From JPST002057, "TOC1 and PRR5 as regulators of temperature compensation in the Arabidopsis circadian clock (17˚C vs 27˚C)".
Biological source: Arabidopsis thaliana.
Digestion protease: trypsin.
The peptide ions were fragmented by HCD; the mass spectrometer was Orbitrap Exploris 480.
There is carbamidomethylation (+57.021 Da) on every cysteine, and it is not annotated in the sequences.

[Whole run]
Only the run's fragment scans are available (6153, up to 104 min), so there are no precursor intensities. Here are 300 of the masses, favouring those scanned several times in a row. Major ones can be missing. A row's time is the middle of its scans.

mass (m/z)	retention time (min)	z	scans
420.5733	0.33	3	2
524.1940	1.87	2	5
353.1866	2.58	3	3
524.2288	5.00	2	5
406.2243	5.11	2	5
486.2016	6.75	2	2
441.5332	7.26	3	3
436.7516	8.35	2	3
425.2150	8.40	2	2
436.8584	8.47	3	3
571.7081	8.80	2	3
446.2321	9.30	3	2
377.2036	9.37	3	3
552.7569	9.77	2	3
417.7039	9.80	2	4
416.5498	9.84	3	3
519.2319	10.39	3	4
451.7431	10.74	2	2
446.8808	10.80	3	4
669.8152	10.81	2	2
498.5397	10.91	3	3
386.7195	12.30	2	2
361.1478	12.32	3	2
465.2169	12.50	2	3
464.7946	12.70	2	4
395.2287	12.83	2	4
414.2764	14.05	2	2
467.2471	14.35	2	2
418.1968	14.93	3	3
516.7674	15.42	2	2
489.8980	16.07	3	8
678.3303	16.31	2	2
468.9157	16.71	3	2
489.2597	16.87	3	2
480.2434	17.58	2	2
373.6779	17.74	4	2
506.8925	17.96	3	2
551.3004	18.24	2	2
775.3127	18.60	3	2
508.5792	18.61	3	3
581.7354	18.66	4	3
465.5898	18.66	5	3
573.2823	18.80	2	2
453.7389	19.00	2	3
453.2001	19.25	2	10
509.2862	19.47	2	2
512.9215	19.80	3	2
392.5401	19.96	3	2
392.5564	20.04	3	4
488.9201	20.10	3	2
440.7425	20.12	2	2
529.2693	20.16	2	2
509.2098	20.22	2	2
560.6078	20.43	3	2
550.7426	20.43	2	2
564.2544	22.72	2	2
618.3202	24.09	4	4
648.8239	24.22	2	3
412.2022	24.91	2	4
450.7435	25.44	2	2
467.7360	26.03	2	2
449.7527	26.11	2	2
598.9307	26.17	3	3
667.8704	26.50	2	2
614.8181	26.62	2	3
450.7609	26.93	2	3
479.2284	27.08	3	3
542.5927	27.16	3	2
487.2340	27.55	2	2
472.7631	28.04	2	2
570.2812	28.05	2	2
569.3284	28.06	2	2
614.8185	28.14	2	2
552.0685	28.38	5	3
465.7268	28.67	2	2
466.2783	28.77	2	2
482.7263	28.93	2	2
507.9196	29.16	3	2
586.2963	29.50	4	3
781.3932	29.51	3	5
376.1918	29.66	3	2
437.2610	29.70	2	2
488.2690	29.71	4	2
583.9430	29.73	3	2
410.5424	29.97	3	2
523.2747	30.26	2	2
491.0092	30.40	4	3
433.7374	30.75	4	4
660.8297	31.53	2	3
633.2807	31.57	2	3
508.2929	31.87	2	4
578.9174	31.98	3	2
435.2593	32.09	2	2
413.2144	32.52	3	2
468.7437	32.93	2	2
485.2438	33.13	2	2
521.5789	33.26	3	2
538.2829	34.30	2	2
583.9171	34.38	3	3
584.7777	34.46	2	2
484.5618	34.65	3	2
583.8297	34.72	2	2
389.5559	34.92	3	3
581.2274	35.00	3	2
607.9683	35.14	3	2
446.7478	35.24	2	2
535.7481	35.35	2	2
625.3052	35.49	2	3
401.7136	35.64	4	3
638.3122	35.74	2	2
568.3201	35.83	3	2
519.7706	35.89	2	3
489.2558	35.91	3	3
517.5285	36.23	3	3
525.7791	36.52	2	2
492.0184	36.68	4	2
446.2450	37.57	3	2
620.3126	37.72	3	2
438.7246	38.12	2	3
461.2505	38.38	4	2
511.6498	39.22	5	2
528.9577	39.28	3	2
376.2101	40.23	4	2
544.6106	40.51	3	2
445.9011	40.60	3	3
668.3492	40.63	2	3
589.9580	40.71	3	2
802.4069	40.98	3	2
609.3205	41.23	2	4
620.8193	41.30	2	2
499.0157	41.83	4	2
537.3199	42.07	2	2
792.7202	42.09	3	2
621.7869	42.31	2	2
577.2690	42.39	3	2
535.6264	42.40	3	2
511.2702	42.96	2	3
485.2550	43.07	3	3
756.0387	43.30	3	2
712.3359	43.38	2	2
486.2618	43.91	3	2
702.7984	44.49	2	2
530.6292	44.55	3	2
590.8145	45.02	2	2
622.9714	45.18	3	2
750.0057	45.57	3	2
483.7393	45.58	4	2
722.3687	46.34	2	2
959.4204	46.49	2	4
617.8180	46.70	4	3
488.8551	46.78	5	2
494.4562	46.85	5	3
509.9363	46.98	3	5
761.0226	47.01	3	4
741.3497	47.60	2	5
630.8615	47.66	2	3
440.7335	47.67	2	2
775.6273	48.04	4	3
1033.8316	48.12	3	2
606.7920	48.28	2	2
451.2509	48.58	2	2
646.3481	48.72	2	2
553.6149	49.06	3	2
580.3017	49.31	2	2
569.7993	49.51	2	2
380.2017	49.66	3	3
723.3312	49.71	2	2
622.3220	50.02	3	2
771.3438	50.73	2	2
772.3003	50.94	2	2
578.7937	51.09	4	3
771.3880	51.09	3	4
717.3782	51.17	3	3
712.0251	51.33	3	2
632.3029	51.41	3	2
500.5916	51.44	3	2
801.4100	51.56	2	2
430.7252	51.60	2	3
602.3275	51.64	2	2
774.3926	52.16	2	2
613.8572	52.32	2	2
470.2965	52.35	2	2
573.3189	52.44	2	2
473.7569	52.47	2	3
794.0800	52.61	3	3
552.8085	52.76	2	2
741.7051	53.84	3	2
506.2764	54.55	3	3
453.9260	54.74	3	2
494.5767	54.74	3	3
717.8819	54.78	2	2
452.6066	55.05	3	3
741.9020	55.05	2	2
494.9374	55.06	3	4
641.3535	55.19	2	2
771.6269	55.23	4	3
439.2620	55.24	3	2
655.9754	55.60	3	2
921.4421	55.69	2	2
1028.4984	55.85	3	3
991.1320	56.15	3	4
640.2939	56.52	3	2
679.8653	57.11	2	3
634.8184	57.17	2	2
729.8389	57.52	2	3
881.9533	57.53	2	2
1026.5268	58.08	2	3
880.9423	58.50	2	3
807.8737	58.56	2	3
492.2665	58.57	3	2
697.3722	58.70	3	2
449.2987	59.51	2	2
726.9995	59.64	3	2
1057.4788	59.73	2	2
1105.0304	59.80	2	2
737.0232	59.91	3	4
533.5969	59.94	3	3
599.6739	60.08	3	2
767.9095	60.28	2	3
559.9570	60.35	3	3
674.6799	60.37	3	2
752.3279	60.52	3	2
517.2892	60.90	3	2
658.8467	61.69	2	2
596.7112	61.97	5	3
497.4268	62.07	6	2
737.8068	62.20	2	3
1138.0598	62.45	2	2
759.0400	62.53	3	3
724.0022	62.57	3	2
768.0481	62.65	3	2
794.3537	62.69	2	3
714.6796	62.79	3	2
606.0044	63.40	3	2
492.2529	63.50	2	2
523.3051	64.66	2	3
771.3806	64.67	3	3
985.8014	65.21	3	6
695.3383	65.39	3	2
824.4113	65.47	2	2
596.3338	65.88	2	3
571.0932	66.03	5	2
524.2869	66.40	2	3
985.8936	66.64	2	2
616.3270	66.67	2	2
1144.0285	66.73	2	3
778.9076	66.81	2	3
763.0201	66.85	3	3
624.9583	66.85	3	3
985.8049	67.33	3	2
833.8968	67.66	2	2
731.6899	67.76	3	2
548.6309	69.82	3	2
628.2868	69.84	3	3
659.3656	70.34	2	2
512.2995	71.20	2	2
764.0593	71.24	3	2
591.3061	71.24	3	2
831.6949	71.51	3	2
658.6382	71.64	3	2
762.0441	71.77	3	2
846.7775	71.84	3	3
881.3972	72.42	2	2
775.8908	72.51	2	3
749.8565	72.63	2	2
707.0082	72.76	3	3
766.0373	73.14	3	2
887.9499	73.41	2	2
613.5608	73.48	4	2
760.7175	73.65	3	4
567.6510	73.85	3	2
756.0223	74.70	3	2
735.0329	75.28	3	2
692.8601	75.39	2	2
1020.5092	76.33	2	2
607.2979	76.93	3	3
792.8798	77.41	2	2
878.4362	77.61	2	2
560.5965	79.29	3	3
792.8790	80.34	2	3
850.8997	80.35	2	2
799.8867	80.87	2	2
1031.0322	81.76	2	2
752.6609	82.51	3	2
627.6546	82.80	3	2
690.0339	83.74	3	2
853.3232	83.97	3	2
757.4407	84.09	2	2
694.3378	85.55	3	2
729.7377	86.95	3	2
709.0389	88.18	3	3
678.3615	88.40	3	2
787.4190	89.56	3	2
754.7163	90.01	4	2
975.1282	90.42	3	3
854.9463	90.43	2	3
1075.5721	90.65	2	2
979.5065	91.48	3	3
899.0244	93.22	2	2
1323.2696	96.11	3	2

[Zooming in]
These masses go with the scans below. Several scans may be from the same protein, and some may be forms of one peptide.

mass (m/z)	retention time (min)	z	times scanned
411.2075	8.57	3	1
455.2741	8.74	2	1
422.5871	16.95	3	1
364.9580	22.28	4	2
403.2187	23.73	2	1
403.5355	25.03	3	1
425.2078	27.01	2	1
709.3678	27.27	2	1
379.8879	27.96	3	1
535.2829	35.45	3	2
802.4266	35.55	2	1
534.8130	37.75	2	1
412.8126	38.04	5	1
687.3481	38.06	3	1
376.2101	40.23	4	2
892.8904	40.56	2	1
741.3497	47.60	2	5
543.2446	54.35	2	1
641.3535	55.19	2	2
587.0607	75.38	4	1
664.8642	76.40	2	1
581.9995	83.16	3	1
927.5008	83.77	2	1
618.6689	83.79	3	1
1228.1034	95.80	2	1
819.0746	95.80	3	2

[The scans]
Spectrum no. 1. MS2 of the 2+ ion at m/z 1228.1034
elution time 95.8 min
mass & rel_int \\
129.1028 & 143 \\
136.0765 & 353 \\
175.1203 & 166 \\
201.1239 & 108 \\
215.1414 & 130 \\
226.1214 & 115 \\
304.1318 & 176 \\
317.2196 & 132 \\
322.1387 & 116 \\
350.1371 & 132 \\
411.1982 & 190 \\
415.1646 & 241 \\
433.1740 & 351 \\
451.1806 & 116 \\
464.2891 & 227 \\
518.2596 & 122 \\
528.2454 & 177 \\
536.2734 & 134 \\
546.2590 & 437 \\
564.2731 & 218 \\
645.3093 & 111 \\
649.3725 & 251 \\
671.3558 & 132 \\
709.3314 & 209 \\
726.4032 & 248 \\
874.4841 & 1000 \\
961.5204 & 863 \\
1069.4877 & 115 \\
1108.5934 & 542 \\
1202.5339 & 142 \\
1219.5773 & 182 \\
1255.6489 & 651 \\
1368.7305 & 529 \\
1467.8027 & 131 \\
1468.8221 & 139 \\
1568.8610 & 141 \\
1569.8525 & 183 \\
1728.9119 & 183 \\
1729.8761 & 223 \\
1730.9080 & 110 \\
Top candidate: EGYTLYCTVLFFSPQGQFLGK (confidence 99%)
Identified fragments:
  874.48 y8
  961.52 y9
  1255.65 y11
  1108.59 y10
  1368.73 y12
  546.26 b5-H2O
  136.08 Y immonium
  433.17 b4-H2O
  649.37 y6
  464.29 y4
  564.27 b5
  709.33 b6-H2O
  411.20 internal-PQGQ
  1728.91 y15
  1569.85 y14 M+1
  1219.58 precursor-NH3 2+
  129.10 y1-H2O
  1568.86 y14
  536.27 a5
  671.36 internal-PQGQFL
  317.22 y3
  350.14 b3
  1467.80 y13
  215.14 internal-TL
  451.18 b4
  322.14 a3
  1069.49 b9-H2O
  226.12 internal-PQ
  201.12 internal-TV

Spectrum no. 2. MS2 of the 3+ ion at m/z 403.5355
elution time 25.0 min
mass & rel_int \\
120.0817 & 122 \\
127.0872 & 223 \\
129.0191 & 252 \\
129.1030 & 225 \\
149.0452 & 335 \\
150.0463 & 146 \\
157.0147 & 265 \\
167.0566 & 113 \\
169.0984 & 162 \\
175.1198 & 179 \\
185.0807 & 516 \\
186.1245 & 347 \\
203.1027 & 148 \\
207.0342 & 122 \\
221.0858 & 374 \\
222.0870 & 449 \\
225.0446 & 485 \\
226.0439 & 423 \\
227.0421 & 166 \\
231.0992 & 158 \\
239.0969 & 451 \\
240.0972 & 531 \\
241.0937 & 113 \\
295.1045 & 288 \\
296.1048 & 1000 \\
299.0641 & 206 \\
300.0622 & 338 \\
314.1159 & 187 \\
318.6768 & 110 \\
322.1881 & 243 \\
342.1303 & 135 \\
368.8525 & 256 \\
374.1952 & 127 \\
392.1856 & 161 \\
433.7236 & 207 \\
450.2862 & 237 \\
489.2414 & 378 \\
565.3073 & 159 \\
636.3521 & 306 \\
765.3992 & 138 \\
Top candidate: NVETEADKFR (confidence 99%)
Identified fragments:
  489.24 y8-H2O 2+
  186.12 a2
  636.35 y5
  322.19 y2
  450.29 y3
  433.72 y7 2+
  175.12 y1
  565.31 y4
  765.40 y6
  374.20 y6-H2O 2+
  120.08 F immonium
  318.68 y5 2+

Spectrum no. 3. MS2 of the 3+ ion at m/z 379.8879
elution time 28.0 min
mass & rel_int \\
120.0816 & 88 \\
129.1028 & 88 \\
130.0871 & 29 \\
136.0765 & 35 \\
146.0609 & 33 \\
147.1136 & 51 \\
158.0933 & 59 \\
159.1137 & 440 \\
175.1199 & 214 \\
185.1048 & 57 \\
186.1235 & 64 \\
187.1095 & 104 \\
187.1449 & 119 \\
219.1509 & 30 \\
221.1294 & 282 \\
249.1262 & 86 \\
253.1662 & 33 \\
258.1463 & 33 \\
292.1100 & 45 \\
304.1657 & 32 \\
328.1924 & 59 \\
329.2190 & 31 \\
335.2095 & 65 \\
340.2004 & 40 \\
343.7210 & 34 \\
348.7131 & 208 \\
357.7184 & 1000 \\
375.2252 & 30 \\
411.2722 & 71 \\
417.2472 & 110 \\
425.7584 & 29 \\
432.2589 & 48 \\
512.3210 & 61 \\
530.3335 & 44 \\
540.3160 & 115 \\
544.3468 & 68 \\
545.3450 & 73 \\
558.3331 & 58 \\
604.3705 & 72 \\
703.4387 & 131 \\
Top candidate: SVTFVTKVEK (confidence 99%)
Identified fragments:
  159.11 a2
  703.44 y6
  417.25 y7-NH3 2+
  187.11 b2
  120.08 F immonium
  129.10 y1-H2O
  604.37 y5
  147.11 y1
  258.15 y2-H2O
  329.22 internal-VTK
  375.23 y3
  425.76 y7 2+
  130.09 y1-NH3

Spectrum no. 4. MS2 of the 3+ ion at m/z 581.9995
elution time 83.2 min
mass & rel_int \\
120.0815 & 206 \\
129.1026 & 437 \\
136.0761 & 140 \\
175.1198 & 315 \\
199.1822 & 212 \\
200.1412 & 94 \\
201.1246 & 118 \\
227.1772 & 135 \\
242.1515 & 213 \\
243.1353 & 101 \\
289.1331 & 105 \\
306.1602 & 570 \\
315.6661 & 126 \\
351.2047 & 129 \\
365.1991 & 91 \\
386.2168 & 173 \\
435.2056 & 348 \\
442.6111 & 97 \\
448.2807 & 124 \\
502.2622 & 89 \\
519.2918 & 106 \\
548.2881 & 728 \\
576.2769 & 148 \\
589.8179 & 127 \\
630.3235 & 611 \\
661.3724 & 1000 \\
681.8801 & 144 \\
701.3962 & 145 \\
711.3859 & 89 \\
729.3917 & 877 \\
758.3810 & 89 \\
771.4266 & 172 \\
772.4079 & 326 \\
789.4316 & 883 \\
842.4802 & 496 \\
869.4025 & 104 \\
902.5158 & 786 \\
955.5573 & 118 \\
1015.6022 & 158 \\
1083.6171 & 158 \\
Top candidate: AKGSTGQVLLQLLEMR (confidence 99%)
Identified fragments:
  661.37 y5
  789.43 y6
  729.39 b8
  902.52 y7
  548.29 y4
  630.32 b7
  306.16 y2
  842.48 b9
  435.21 y3
  772.41 y6-NH3
  175.12 y1
  242.15 internal-LQ
  199.18 internal-LL-CO
  386.22 y6-H2O 2+
  771.43 y6-H2O
  1083.62 b11
  1015.60 y8
  701.40 a8
  227.18 internal-LL
  315.67 b7 2+
  955.56 b10
  289.13 y2-NH3
  243.14 internal-LE
  200.14 b2
  365.20 b8 2+
  502.26 b6
  711.39 b8-H2O

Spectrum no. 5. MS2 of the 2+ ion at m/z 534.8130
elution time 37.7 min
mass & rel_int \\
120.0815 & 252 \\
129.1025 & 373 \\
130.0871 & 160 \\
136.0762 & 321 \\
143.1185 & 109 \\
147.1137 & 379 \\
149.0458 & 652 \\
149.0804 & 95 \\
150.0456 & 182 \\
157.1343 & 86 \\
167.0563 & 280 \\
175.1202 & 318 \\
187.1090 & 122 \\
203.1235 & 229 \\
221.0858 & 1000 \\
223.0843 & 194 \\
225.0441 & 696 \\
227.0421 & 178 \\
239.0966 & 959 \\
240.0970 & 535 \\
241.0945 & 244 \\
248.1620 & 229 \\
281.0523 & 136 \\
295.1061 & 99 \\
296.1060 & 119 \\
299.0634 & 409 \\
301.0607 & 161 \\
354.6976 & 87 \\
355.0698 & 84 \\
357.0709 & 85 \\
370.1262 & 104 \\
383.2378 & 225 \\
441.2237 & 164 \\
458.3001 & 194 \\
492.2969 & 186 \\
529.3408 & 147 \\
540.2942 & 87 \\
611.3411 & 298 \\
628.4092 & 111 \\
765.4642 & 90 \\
Top candidate: FGVHVAPITK (confidence 99%)
Identified fragments:
  147.11 y1
  129.10 y1-H2O
  611.34 b6
  120.08 F immonium
  248.16 y2
  383.24 y7 2+
  458.30 y4
  441.22 b4
  130.09 y1-NH3
  529.34 y5
  628.41 y6
  765.46 y7
  354.70 b7 2+
  540.29 b5

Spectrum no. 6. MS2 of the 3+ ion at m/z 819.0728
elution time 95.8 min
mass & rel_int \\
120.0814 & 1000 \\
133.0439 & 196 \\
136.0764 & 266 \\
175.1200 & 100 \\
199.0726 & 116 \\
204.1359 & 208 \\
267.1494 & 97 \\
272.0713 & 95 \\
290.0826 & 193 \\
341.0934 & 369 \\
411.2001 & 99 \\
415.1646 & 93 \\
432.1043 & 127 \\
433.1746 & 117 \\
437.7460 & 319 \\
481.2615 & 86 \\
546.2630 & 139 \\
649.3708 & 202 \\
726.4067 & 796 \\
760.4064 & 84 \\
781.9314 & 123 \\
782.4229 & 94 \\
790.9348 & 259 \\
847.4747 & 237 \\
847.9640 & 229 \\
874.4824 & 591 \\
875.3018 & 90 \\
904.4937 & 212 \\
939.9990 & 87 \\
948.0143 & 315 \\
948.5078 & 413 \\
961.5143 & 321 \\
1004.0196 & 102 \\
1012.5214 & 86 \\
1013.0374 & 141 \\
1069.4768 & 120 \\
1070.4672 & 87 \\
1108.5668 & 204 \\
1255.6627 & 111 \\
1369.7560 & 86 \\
Same neutral mass as scan 1, at another charge and at about the same time. Shared peaks include that scan's y6, y8, y9 and y11.
Top candidate: EGYTLYCTVLFFSPQGQFLGK (confidence 90%)
Identified fragments:
  120.08 F immonium
  874.48 y8
  961.51 y9
  437.75 y8 2+
  136.08 Y immonium
  204.14 y2
  649.37 y6
  133.04 C(cam) immonium
  546.26 b5-H2O
  1069.48 b9-H2O
  433.17 b4-H2O
  1255.66 y11
  411.20 internal-PQGQ
  481.26 y9 2+
  760.41 y7-NH3

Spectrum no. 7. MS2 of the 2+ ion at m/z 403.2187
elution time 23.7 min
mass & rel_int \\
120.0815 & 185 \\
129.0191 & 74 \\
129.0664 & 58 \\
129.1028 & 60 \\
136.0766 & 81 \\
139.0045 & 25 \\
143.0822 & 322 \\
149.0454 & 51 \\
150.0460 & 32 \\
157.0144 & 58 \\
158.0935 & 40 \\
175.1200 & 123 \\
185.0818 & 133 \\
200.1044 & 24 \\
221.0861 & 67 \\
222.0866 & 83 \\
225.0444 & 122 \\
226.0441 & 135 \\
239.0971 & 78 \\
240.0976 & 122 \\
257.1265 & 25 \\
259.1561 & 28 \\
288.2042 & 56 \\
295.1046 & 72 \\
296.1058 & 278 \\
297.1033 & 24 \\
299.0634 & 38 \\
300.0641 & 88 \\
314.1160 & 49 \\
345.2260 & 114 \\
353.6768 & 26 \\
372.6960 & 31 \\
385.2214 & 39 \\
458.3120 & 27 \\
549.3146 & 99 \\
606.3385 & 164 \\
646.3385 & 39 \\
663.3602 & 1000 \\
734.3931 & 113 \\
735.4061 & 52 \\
Top candidate: AAGGFGGIR (confidence 99%)
Identified fragments:
  663.36 y7
  143.08 b2
  120.08 F immonium
  606.34 y6
  175.12 y1
  345.23 y3
  734.39 y8
  549.31 y5
  129.07 internal-AG
  288.20 y2
  158.09 y1-NH3
  646.34 y7-NH3
  385.22 y4-NH3
  257.13 b4
  200.10 b3

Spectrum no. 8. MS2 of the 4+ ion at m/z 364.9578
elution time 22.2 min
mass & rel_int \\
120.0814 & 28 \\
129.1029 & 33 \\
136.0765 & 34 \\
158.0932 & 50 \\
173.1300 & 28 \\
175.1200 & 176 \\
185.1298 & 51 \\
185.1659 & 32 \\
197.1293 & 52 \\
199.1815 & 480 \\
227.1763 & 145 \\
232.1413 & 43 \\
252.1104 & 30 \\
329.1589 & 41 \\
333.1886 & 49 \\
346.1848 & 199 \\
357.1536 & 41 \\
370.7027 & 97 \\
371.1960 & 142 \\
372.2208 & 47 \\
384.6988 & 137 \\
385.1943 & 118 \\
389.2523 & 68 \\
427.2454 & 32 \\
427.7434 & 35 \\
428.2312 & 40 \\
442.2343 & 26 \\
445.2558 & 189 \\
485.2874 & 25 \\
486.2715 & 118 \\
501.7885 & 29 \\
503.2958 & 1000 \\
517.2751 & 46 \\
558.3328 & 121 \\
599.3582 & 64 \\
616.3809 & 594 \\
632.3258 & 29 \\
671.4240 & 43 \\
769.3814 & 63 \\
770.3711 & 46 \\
Top candidate: QLVNHGHILVNGR (confidence 99%)
Identified fragments:
  346.18 y3
  445.26 y4
  175.12 y1
  384.70 b7-H2O 2+
  558.33 y5
  385.19 b7-NH3 2+
  769.38 b7-NH3
  158.09 y1-NH3
  671.42 y6
  232.14 y2
  329.16 y3-NH3
  428.23 y4-NH3
  427.25 y4-H2O
  632.33 b6-NH3
  501.79 y9 2+

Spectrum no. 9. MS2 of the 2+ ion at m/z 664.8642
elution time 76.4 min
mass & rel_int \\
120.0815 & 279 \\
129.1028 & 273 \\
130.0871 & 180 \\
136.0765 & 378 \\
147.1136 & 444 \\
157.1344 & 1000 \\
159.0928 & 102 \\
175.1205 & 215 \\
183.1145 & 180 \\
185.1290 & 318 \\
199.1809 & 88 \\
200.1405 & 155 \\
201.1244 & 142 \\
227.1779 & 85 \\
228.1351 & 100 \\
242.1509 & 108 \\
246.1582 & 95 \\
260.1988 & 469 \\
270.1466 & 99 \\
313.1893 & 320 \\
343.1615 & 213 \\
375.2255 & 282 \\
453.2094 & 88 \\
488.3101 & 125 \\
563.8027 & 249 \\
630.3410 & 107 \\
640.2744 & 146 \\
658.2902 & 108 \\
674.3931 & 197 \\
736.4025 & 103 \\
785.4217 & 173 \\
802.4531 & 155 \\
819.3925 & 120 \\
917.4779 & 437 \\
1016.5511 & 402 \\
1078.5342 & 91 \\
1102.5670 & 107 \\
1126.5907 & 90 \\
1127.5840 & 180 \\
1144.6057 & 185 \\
Top candidate: AIQVDQWIDIK (confidence 99%)
Identified fragments:
  157.13 a2
  260.20 y2
  147.11 y1
  917.48 y7
  1016.55 y8
  313.19 b3
  185.13 b2
  375.23 y3
  129.10 y1-H2O
  563.80 y9-H2O 2+
  343.16 internal-QVD
  674.39 y5
  1144.61 y9
  130.09 y1-NH3
  1127.58 y9-NH3
  785.42 y6-NH3
  802.45 y6
  200.14 internal-QV-CO
  488.31 y4
  242.15 internal-IQ
  159.09 W immonium
  228.14 internal-QV
  1126.59 y9-H2O

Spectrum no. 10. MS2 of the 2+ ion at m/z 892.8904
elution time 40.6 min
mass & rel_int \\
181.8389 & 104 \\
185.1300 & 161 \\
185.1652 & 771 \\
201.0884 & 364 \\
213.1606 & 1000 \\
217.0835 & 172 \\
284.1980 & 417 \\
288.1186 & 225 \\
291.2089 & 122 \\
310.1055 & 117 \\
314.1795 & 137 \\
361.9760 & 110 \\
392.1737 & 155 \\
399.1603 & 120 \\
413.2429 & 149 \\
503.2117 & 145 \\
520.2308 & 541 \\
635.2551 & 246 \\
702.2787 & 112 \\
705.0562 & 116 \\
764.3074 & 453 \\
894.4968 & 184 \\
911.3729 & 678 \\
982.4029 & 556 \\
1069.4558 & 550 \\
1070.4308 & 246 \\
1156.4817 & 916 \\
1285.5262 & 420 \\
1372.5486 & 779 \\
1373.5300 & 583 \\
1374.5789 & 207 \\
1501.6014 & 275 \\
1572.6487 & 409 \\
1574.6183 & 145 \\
Top candidate: VLAESESSAFEDQCGR (confidence 99%)
Identified fragments:
  213.16 b2
  1156.48 y10
  1372.55 y12
  185.17 a2
  911.37 y7
  982.40 y8
  1069.46 y9
  520.23 y4
  764.31 y6
  1285.53 y11
  284.20 b3
  1572.65 y14
  201.09 internal-AE
  1501.60 y13
  635.26 y5
  288.12 internal-AES
  217.08 internal-ES
  185.13 internal-LA
  392.17 y3
  413.24 b4
  503.21 y4-NH3

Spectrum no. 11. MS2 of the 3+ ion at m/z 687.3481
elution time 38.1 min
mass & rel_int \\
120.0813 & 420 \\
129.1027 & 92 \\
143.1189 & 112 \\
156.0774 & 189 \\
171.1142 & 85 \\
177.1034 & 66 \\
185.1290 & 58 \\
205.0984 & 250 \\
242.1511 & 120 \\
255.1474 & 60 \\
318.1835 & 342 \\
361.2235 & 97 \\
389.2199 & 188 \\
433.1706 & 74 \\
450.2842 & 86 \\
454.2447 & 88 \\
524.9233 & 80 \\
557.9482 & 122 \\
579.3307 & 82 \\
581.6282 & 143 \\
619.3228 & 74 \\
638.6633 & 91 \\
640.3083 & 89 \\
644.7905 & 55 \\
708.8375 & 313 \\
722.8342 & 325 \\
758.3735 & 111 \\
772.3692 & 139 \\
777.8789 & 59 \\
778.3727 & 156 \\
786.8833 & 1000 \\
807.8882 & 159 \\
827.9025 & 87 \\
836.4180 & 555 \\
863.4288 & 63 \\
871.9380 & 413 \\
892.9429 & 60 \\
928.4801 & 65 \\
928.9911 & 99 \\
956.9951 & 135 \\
Top candidate: FGLAVGVHNEEGRDEFRK (confidence 99%)
Identified fragments:
  786.88 y13 2+
  836.42 y14 2+
  120.08 F immonium
  871.94 y15 2+
  318.18 b3
  708.84 y11 2+
  205.10 b2
  389.22 b4
  778.37 y13-NH3 2+
  581.63 y15 3+
  957.00 y17 2+
  242.15 internal-GLA
  143.12 internal-GL-CO
  758.37 y12 2+
  361.22 a4
  129.10 y1-H2O
  640.31 y10 2+
  454.24 y7 2+
  827.90 y14-NH3 2+
  450.28 y3
  171.11 internal-GL
  579.33 y4
  619.32 y16 3+
  177.10 a2
  928.48 y16 2+
  863.43 y15-NH3 2+
  777.88 y13-H2O 2+
  185.13 internal-LA

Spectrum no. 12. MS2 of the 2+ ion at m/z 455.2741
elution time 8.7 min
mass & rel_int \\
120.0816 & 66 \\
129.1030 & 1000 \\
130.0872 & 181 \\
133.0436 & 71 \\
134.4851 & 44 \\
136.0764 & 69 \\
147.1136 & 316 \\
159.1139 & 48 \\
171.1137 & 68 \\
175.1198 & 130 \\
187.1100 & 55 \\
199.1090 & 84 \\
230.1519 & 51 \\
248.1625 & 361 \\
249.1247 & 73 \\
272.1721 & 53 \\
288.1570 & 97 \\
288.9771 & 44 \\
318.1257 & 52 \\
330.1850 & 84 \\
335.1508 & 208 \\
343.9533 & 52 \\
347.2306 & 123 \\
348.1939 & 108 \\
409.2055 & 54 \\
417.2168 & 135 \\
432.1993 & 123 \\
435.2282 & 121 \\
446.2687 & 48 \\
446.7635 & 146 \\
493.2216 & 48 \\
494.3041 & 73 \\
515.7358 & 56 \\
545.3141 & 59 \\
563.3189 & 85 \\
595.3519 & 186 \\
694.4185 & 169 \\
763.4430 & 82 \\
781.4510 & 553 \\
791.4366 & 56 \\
Top candidate: KSVTFVTK (confidence 99%)
Identified fragments:
  129.10 y1-H2O
  781.45 y7
  248.16 y2
  147.11 y1
  595.35 y5
  130.09 y1-NH3
  694.42 y6
  446.76 precursor-NH3 2+
  347.23 y3
  435.23 internal-SVTF
  348.19 internal-VTF
  288.16 internal-SVT
  563.32 b5
  330.19 internal-VTF-H2O
  199.11 b2-NH3
  763.44 b7
  249.12 internal-TF
  494.30 y4
  120.08 F immonium
  545.31 b5-H2O
  187.11 internal-SV
  230.15 y2-H2O
  159.11 internal-SV-CO
  446.27 precursor-H2O 2+

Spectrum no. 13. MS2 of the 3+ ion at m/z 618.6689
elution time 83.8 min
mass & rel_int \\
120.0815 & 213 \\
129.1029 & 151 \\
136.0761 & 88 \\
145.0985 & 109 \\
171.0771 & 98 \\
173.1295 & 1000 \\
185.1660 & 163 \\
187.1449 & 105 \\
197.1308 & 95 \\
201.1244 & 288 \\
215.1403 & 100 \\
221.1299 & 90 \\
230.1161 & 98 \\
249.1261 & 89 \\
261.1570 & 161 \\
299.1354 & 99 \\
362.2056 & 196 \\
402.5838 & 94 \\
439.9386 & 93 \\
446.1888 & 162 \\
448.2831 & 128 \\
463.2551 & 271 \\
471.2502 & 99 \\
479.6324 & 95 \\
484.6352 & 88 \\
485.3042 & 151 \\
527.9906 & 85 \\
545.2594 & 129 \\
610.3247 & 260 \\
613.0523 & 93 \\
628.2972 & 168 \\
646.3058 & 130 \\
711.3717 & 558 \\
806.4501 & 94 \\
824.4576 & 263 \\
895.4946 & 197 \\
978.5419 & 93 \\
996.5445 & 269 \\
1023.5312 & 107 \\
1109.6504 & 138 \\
Top candidate: SLSTQEVITALTFTTNK (confidence 99%)
Identified fragments:
  173.13 a2
  711.37 y6
  201.12 b2
  463.26 y4
  996.54 y9
  824.46 y7
  610.32 y5
  120.08 F immonium
  895.49 y8
  362.21 y3
  628.30 b6-H2O
  446.19 internal-STQE
  261.16 y2
  129.10 y1-H2O
  646.31 b6
  187.14 internal-IT-CO
  215.14 internal-IT
  230.12 internal-TQ
  197.13 internal-IT-H2O
  806.45 y7-H2O
  978.54 y9-H2O
  221.13 internal-TF-CO
  249.13 internal-TF

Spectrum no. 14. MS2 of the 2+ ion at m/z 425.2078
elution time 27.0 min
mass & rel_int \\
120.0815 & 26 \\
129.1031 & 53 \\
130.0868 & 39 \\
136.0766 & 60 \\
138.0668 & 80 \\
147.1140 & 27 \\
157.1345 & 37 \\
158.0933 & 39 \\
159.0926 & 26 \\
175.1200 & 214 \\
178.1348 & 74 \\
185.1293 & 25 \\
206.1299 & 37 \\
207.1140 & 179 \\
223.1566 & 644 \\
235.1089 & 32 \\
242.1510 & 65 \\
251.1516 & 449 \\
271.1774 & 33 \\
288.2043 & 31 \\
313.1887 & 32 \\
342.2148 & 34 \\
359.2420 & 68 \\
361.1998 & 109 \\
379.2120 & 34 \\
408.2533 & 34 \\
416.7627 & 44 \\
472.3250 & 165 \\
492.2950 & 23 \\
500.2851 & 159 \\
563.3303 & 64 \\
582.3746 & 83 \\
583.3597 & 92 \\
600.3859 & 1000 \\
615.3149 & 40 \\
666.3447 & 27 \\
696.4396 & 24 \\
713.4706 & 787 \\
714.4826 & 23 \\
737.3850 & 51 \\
Top candidate: SFDPVER (confidence 40%); other (confidence 60%)
Identified fragments:
  175.12 y1
  207.11 a2
  500.29 y4
  615.31 y5
  158.09 y1-NH3
  235.11 b2
  120.08 F immonium

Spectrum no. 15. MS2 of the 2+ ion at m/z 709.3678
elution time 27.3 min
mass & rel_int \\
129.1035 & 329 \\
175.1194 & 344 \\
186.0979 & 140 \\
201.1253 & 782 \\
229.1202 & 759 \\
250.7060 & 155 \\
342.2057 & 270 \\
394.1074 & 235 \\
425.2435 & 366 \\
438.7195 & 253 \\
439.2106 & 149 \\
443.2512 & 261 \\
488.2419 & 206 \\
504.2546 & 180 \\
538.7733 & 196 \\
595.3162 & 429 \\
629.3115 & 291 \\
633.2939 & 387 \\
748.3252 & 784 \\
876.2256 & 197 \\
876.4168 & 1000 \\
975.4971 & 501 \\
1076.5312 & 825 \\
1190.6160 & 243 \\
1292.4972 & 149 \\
Top candidate: DIITVKDEQNSR (confidence 99%)
Identified fragments:
  876.42 y7
  1076.53 y9
  748.33 y6
  201.13 a2
  229.12 b2
  975.50 y8
  595.32 y10 2+
  633.29 y5
  425.24 b4-H2O
  175.12 y1
  342.21 b3
  443.25 b4
  438.72 y7 2+
  488.24 y8 2+
  538.77 y9 2+
  504.25 y4

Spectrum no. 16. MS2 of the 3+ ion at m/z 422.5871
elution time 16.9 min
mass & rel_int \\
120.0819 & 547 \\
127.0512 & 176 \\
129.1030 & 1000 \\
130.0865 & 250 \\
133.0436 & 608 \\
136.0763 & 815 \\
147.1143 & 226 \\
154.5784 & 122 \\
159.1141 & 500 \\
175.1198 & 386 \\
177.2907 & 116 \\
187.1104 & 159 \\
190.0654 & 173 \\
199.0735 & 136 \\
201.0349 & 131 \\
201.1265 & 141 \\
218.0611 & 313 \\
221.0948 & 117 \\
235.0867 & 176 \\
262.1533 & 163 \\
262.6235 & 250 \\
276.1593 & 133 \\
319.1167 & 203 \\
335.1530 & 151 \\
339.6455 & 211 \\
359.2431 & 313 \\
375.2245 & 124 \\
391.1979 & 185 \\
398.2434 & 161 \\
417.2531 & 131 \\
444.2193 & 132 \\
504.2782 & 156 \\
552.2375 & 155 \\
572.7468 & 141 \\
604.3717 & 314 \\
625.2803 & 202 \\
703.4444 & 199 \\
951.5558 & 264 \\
Compared with scan 3, the neutral mass is about 128.10 Da heavier. The peaks in common include scan 3's y1, y3, y5 and y6.
Top candidate: KSVTFVTKVEK (confidence 99%)
Identified fragments:
  129.10 y1-H2O
  120.08 F immonium
  604.37 y5
  951.56 y8
  130.09 y1-NH3
  147.11 y1
  703.44 y6
  398.24 b4-H2O
  276.16 y2
  417.25 y7-NH3 2+
  375.22 y3

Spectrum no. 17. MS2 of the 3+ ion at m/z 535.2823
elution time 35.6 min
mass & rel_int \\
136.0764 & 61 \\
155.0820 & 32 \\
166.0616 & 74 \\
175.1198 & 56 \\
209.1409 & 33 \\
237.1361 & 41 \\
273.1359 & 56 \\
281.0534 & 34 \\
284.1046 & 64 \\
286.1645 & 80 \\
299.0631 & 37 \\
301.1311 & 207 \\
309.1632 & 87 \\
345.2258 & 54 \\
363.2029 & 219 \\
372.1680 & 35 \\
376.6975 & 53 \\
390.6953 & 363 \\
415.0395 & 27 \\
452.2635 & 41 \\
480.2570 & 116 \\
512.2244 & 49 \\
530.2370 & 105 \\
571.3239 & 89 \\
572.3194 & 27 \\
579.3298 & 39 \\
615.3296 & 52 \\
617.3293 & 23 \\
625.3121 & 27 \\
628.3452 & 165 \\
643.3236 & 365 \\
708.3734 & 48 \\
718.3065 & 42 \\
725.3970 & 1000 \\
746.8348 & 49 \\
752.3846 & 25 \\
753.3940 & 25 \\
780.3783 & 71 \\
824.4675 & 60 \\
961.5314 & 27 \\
Top candidate: YHASAIHVPGPEVAR (confidence 99%)
Identified fragments:
  725.40 y7
  643.32 b6
  390.70 b7 2+
  363.20 y7 2+
  301.13 b2
  628.35 y6
  530.24 b5
  571.32 y5
  286.16 y5 2+
  780.38 b7
  136.08 Y immonium
  824.47 y8
  175.12 y1
  273.14 a2
  345.23 y3
  615.33 a6
  512.22 b5-H2O
  708.37 y7-NH3
  237.14 internal-HV
  372.17 b3
  209.14 internal-HV-CO
  155.08 internal-PG
  625.31 b6-H2O
  961.53 y9
  752.38 a7

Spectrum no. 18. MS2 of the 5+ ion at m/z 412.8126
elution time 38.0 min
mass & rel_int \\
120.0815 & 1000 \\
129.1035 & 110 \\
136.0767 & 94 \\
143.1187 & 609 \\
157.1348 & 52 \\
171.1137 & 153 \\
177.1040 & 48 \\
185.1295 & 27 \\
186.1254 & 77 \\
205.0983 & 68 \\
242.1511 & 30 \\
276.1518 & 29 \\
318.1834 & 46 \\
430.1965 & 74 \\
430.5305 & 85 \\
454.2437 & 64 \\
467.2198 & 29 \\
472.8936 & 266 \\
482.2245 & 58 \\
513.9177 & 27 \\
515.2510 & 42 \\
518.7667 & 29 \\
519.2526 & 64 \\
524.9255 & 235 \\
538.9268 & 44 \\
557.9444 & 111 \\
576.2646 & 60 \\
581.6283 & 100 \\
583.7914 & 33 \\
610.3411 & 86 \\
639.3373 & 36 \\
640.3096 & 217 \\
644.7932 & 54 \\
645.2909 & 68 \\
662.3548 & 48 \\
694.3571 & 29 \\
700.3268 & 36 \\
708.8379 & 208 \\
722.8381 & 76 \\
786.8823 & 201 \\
Same neutral mass as scan 11, in a different charge state and at about the same time. Shared peaks include scan 11's b2, b3, y7 2+, y10 2+, y11 2+, y13 2+ and y15 3+.
Top candidate: FGLAVGVHNEEGRDEFRK (confidence 99%)
Identified fragments:
  120.08 F immonium
  143.12 internal-GL-CO
  472.89 y11 3+
  524.93 y13 3+
  640.31 y10 2+
  708.84 y11 2+
  786.88 y13 2+
  171.11 internal-GL
  557.94 y14 3+
  129.10 y1-H2O
  581.63 y15 3+
  205.10 b2
  454.24 y7 2+
  157.13 internal-LA-CO
  177.10 a2
  318.18 b3
  700.33 y11-NH3 2+
  242.15 internal-GLA
  518.77 y8 2+
  694.36 y5
  185.13 internal-LA

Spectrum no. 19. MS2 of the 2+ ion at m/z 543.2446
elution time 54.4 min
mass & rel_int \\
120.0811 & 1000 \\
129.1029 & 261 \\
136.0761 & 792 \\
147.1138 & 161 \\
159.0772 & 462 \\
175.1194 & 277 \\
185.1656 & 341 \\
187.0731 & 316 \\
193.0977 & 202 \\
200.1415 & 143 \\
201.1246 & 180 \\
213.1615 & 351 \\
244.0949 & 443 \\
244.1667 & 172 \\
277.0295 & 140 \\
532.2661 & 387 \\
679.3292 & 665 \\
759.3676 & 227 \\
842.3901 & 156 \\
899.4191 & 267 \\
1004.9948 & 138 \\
Top candidate: DAGYFGWNR (confidence 99%)
Identified fragments:
  120.08 F immonium
  136.08 Y immonium
  679.33 y5
  159.08 a2
  244.09 b3
  532.27 y4
  187.07 b2
  175.12 y1
  899.42 y7
  842.39 y6

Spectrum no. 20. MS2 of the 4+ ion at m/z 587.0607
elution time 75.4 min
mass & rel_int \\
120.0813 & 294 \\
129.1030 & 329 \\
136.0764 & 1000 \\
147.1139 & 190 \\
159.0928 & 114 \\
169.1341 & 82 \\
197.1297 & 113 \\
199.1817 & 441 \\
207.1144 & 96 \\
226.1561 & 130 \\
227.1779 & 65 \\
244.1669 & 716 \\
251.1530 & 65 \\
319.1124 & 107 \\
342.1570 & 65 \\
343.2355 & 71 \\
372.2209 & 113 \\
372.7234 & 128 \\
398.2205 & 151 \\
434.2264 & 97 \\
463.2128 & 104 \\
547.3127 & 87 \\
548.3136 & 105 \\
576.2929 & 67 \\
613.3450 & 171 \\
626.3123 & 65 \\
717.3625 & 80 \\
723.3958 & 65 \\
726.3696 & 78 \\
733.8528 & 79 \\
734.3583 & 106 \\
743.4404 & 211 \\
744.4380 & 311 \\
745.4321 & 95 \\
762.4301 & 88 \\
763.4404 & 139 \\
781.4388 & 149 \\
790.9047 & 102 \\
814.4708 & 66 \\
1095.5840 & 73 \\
Top candidate: IIGFHGFAGNHVNSIGAYFVPK (confidence 90%)
Identified fragments:
  136.08 Y immonium
  244.17 y2
  199.18 a2
  129.10 y1-H2O
  120.08 F immonium
  147.11 y1
  781.44 y7
  226.16 y2-H2O
  197.13 internal-VP
  169.13 internal-VP-CO
  717.36 b14-H2O 2+
  726.37 b14 2+
  1095.58 y10
  343.24 y3
  576.29 b11 2+
  227.18 b2
  723.40 y13 2+
  342.16 internal-GFH

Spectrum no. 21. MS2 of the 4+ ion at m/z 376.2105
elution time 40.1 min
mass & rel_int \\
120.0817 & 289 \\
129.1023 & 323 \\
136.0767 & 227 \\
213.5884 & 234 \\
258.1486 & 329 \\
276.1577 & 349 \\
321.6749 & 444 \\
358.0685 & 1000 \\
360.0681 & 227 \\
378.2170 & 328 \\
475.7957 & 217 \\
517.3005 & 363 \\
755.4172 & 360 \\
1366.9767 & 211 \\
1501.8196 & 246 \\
Top candidate: KNHVYLVMGAIEK (confidence 90%)
Identified fragments:
  321.67 b5 2+
  517.30 y5
  755.42 b6
  276.16 y2
  258.15 y2-H2O
  378.22 b6 2+
  129.10 y1-H2O
  136.08 Y immonium

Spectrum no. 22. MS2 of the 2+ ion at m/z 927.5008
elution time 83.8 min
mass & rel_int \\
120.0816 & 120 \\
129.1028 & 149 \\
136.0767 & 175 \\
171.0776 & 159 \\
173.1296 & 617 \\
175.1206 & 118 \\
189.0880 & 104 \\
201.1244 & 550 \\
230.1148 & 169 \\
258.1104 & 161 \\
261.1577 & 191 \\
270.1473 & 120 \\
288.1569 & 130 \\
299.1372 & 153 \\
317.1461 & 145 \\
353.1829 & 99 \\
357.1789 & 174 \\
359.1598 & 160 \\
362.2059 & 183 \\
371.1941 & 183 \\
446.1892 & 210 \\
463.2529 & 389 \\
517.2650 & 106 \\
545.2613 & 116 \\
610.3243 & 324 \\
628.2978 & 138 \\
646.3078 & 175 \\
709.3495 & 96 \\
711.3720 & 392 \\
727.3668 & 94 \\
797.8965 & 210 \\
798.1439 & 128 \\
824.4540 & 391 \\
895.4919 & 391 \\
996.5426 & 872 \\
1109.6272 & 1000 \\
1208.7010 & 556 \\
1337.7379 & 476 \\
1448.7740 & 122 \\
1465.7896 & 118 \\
Same neutral mass as scan 13, in a different charge state and at about the same time. Shared peaks include that scan's y2, y3, y4, y5, y6, y7, y8 and y9.
Top candidate: SLSTQEVITALTFTTNK (confidence 99%)
Identified fragments:
  1109.63 y10
  996.54 y9
  173.13 a2
  1208.70 y11
  201.12 b2
  1337.74 y12
  711.37 y6
  895.49 y8
  824.45 y7
  463.25 y4
  610.32 y5
  446.19 internal-STQE
  261.16 y2
  371.19 b4-H2O
  362.21 y3
  646.31 b6
  357.18 internal-QEV
  230.11 internal-TQ
  258.11 internal-QE
  359.16 internal-TQE
  171.08 internal-ST-H2O
  299.14 internal-STQ-H2O
  129.10 y1-H2O
  317.15 internal-STQ
  628.30 b6-H2O
  288.16 b3
  1448.77 y13-NH3
  120.08 F immonium
  270.15 b3-H2O
  1465.79 y13
  517.27 b5
  189.09 internal-ST
  727.37 b7-H2O

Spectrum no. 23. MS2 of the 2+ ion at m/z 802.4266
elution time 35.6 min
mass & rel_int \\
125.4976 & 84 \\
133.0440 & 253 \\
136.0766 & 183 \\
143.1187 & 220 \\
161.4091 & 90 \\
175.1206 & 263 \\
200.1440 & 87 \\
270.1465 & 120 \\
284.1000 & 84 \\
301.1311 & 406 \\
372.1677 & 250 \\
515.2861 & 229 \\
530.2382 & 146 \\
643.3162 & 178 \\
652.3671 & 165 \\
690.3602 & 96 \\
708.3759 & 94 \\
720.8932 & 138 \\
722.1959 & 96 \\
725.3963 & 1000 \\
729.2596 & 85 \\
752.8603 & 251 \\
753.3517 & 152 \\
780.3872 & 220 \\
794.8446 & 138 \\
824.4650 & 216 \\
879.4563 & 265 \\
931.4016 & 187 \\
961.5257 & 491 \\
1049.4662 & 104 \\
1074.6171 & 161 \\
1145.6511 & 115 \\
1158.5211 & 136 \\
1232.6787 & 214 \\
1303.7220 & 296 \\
The same neutral mass as scan 17, at another charge and at about the same time. Recurring here: that scan's b3, b5, b6, b7, y1, y7, y8 and y9.
Top candidate: YHASAIHVPGPEVAR (confidence 90%)
Identified fragments:
  725.40 y7
  961.53 y9
  301.13 b2
  1303.72 y13
  879.46 b8
  175.12 y1
  372.17 b3
  780.39 b7
  824.47 y8
  1232.68 y12
  136.08 Y immonium
  643.32 b6
  652.37 y13 2+
  1074.62 y10
  530.24 b5
  720.89 y14 2+
  1145.65 y11
  708.38 y7-NH3

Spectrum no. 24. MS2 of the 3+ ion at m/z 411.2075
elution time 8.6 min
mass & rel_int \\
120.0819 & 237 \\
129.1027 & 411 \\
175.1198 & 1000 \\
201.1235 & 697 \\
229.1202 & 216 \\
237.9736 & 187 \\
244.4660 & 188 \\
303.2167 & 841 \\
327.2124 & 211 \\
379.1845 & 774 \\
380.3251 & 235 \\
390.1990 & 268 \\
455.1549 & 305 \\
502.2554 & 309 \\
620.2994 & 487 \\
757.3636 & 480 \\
Top candidate: VEFVHDSDKR (confidence 99%)
Identified fragments:
  175.12 y1
  303.22 y2
  379.18 y6 2+
  201.12 a2
  620.30 y5
  757.36 y6
  502.26 y8 2+
  455.15 internal-HDSD
  120.08 F immonium
  229.12 b2

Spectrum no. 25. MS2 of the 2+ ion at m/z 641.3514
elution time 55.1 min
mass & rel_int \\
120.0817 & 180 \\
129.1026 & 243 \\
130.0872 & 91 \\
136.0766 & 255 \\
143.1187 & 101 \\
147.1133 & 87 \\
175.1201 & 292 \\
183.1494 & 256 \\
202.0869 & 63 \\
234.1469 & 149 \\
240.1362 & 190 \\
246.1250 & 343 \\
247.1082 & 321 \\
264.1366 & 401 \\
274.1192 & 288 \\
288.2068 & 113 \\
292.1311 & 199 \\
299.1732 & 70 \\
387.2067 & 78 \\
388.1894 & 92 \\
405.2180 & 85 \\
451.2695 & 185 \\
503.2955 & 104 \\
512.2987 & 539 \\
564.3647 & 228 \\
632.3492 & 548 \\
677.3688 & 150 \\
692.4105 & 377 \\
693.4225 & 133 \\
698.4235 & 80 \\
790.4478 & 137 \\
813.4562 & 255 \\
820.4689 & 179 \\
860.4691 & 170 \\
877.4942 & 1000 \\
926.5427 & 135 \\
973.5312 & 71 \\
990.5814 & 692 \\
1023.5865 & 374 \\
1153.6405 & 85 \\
Top candidate: QYLGQQLYLR (confidence 99%)
Identified fragments:
  877.49 y7
  990.58 y8
  632.35 precursor-H2O 2+
  264.14 a2
  692.41 y5
  175.12 y1
  274.12 b2-H2O
  136.08 Y immonium
  292.13 b2
  451.27 y3
  820.47 y6
  860.47 y7-NH3
  288.21 y2
  388.19 b3-NH3
  405.22 b3
  1153.64 y9
  387.21 b3-H2O
  299.17 internal-LGQ

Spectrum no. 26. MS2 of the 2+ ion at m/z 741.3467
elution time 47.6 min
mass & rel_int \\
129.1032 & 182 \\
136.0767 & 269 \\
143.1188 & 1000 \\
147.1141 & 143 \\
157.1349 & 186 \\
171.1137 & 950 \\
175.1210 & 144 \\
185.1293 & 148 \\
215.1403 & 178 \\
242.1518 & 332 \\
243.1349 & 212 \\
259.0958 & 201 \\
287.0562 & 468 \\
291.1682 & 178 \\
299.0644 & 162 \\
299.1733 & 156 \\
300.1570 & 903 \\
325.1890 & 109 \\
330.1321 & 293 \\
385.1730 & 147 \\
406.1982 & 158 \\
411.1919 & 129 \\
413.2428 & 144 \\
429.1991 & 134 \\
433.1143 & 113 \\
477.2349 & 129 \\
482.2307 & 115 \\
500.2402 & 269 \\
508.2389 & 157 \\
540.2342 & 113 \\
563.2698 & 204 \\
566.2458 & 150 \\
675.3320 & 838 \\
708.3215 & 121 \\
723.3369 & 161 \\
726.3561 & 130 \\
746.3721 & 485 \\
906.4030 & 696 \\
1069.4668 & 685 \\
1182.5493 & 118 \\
Top candidate: GIELYCAPTADGSK (confidence 99%)
Identified fragments:
  143.12 a2
  171.11 b2
  300.16 b3
  675.33 y7
  906.40 y9
  1069.47 y10
  746.37 y8
  136.08 Y immonium
  243.13 internal-IE
  129.10 y1-H2O
  215.14 internal-IE-CO
  291.17 y3
  406.20 y4
  385.17 internal-PTAD
  413.24 b4
  147.11 y1
  477.23 y5
  1182.55 y11

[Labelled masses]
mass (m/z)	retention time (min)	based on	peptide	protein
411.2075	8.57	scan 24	VEFVHDSDKR	RH52
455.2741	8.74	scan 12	KSVTFVTK	NIT1
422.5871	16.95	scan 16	KSVTFVTKVEK	NIT1
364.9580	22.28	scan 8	QLVNHGHILVNGR	rps4
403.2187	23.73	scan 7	AAGGFGGIR	hypothetical protein (A0A178WJJ9)
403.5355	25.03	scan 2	NVETEADKFR	atpF
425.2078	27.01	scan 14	SFDPVER (only a guess)	BCA2, if the peptide is right
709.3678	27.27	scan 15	DIITVKDEQNSR	rps4
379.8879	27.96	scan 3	SVTFVTKVEK	NIT1
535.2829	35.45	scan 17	YHASAIHVPGPEVAR	NIT1
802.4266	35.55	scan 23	YHASAIHVPGPEVAR	NIT1
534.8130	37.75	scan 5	FGVHVAPITK	JAL34
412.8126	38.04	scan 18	FGLAVGVHNEEGRDEFRK	NIT1
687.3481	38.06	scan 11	FGLAVGVHNEEGRDEFRK	NIT1
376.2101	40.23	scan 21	KNHVYLVMGAIEK	NIT1
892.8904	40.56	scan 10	VLAESESSAFEDQCGR	BCA2
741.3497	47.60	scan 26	GIELYCAPTADGSK	NIT1 (or a close relative)
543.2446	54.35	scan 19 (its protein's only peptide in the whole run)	DAGYFGWNR	hypothetical protein (A0A7G2F1H0) (rests on one peptide)
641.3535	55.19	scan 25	QYLGQQLYLR	hypothetical protein (A0A178WJJ9)
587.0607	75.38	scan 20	IIGFHGFAGNHVNSIGAYFVPK	JAL34
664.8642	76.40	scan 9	AIQVDQWIDIK	HR4
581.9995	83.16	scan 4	AKGSTGQVLLQLLEMR	rps4
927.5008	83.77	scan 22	SLSTQEVITALTFTTNK	JAL34
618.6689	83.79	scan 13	SLSTQEVITALTFTTNK	JAL34
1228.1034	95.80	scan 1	EGYTLYCTVLFFSPQGQFLGK	NIT1
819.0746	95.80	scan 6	EGYTLYCTVLFFSPQGQFLGK	NIT1

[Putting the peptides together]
- Scans 1, 3, 6, 11, 12, 16, 17, 18, 21, 23 and 26: 8 peptides of Nitrilase 1 (NIT1, P32961). These scans cover residues 77-109, 116-149, 202-215 and 329-339 of its 346 residues. 1 of the peptides could also come from a close relative.
- Scans 4, 8 and 15: 3 peptides of Small ribosomal subunit protein uS4c (rps4, P56799). These scans cover residues 75-90, 109-121 and 134-145 of its 201 residues.
- Scans 5, 13, 20 and 22: 3 peptides of Jacalin-related lectin 34 (JAL34, O04310). These scans cover residues 67-83, 375-396 and 696-705 of its 705 residues.
- Scans 7 and 25: 2 peptides of hypothetical protein (AXX17_At1g70610, A0A178WJJ9). These scans cover residues 135-143 and 500-509 of its 541 residues.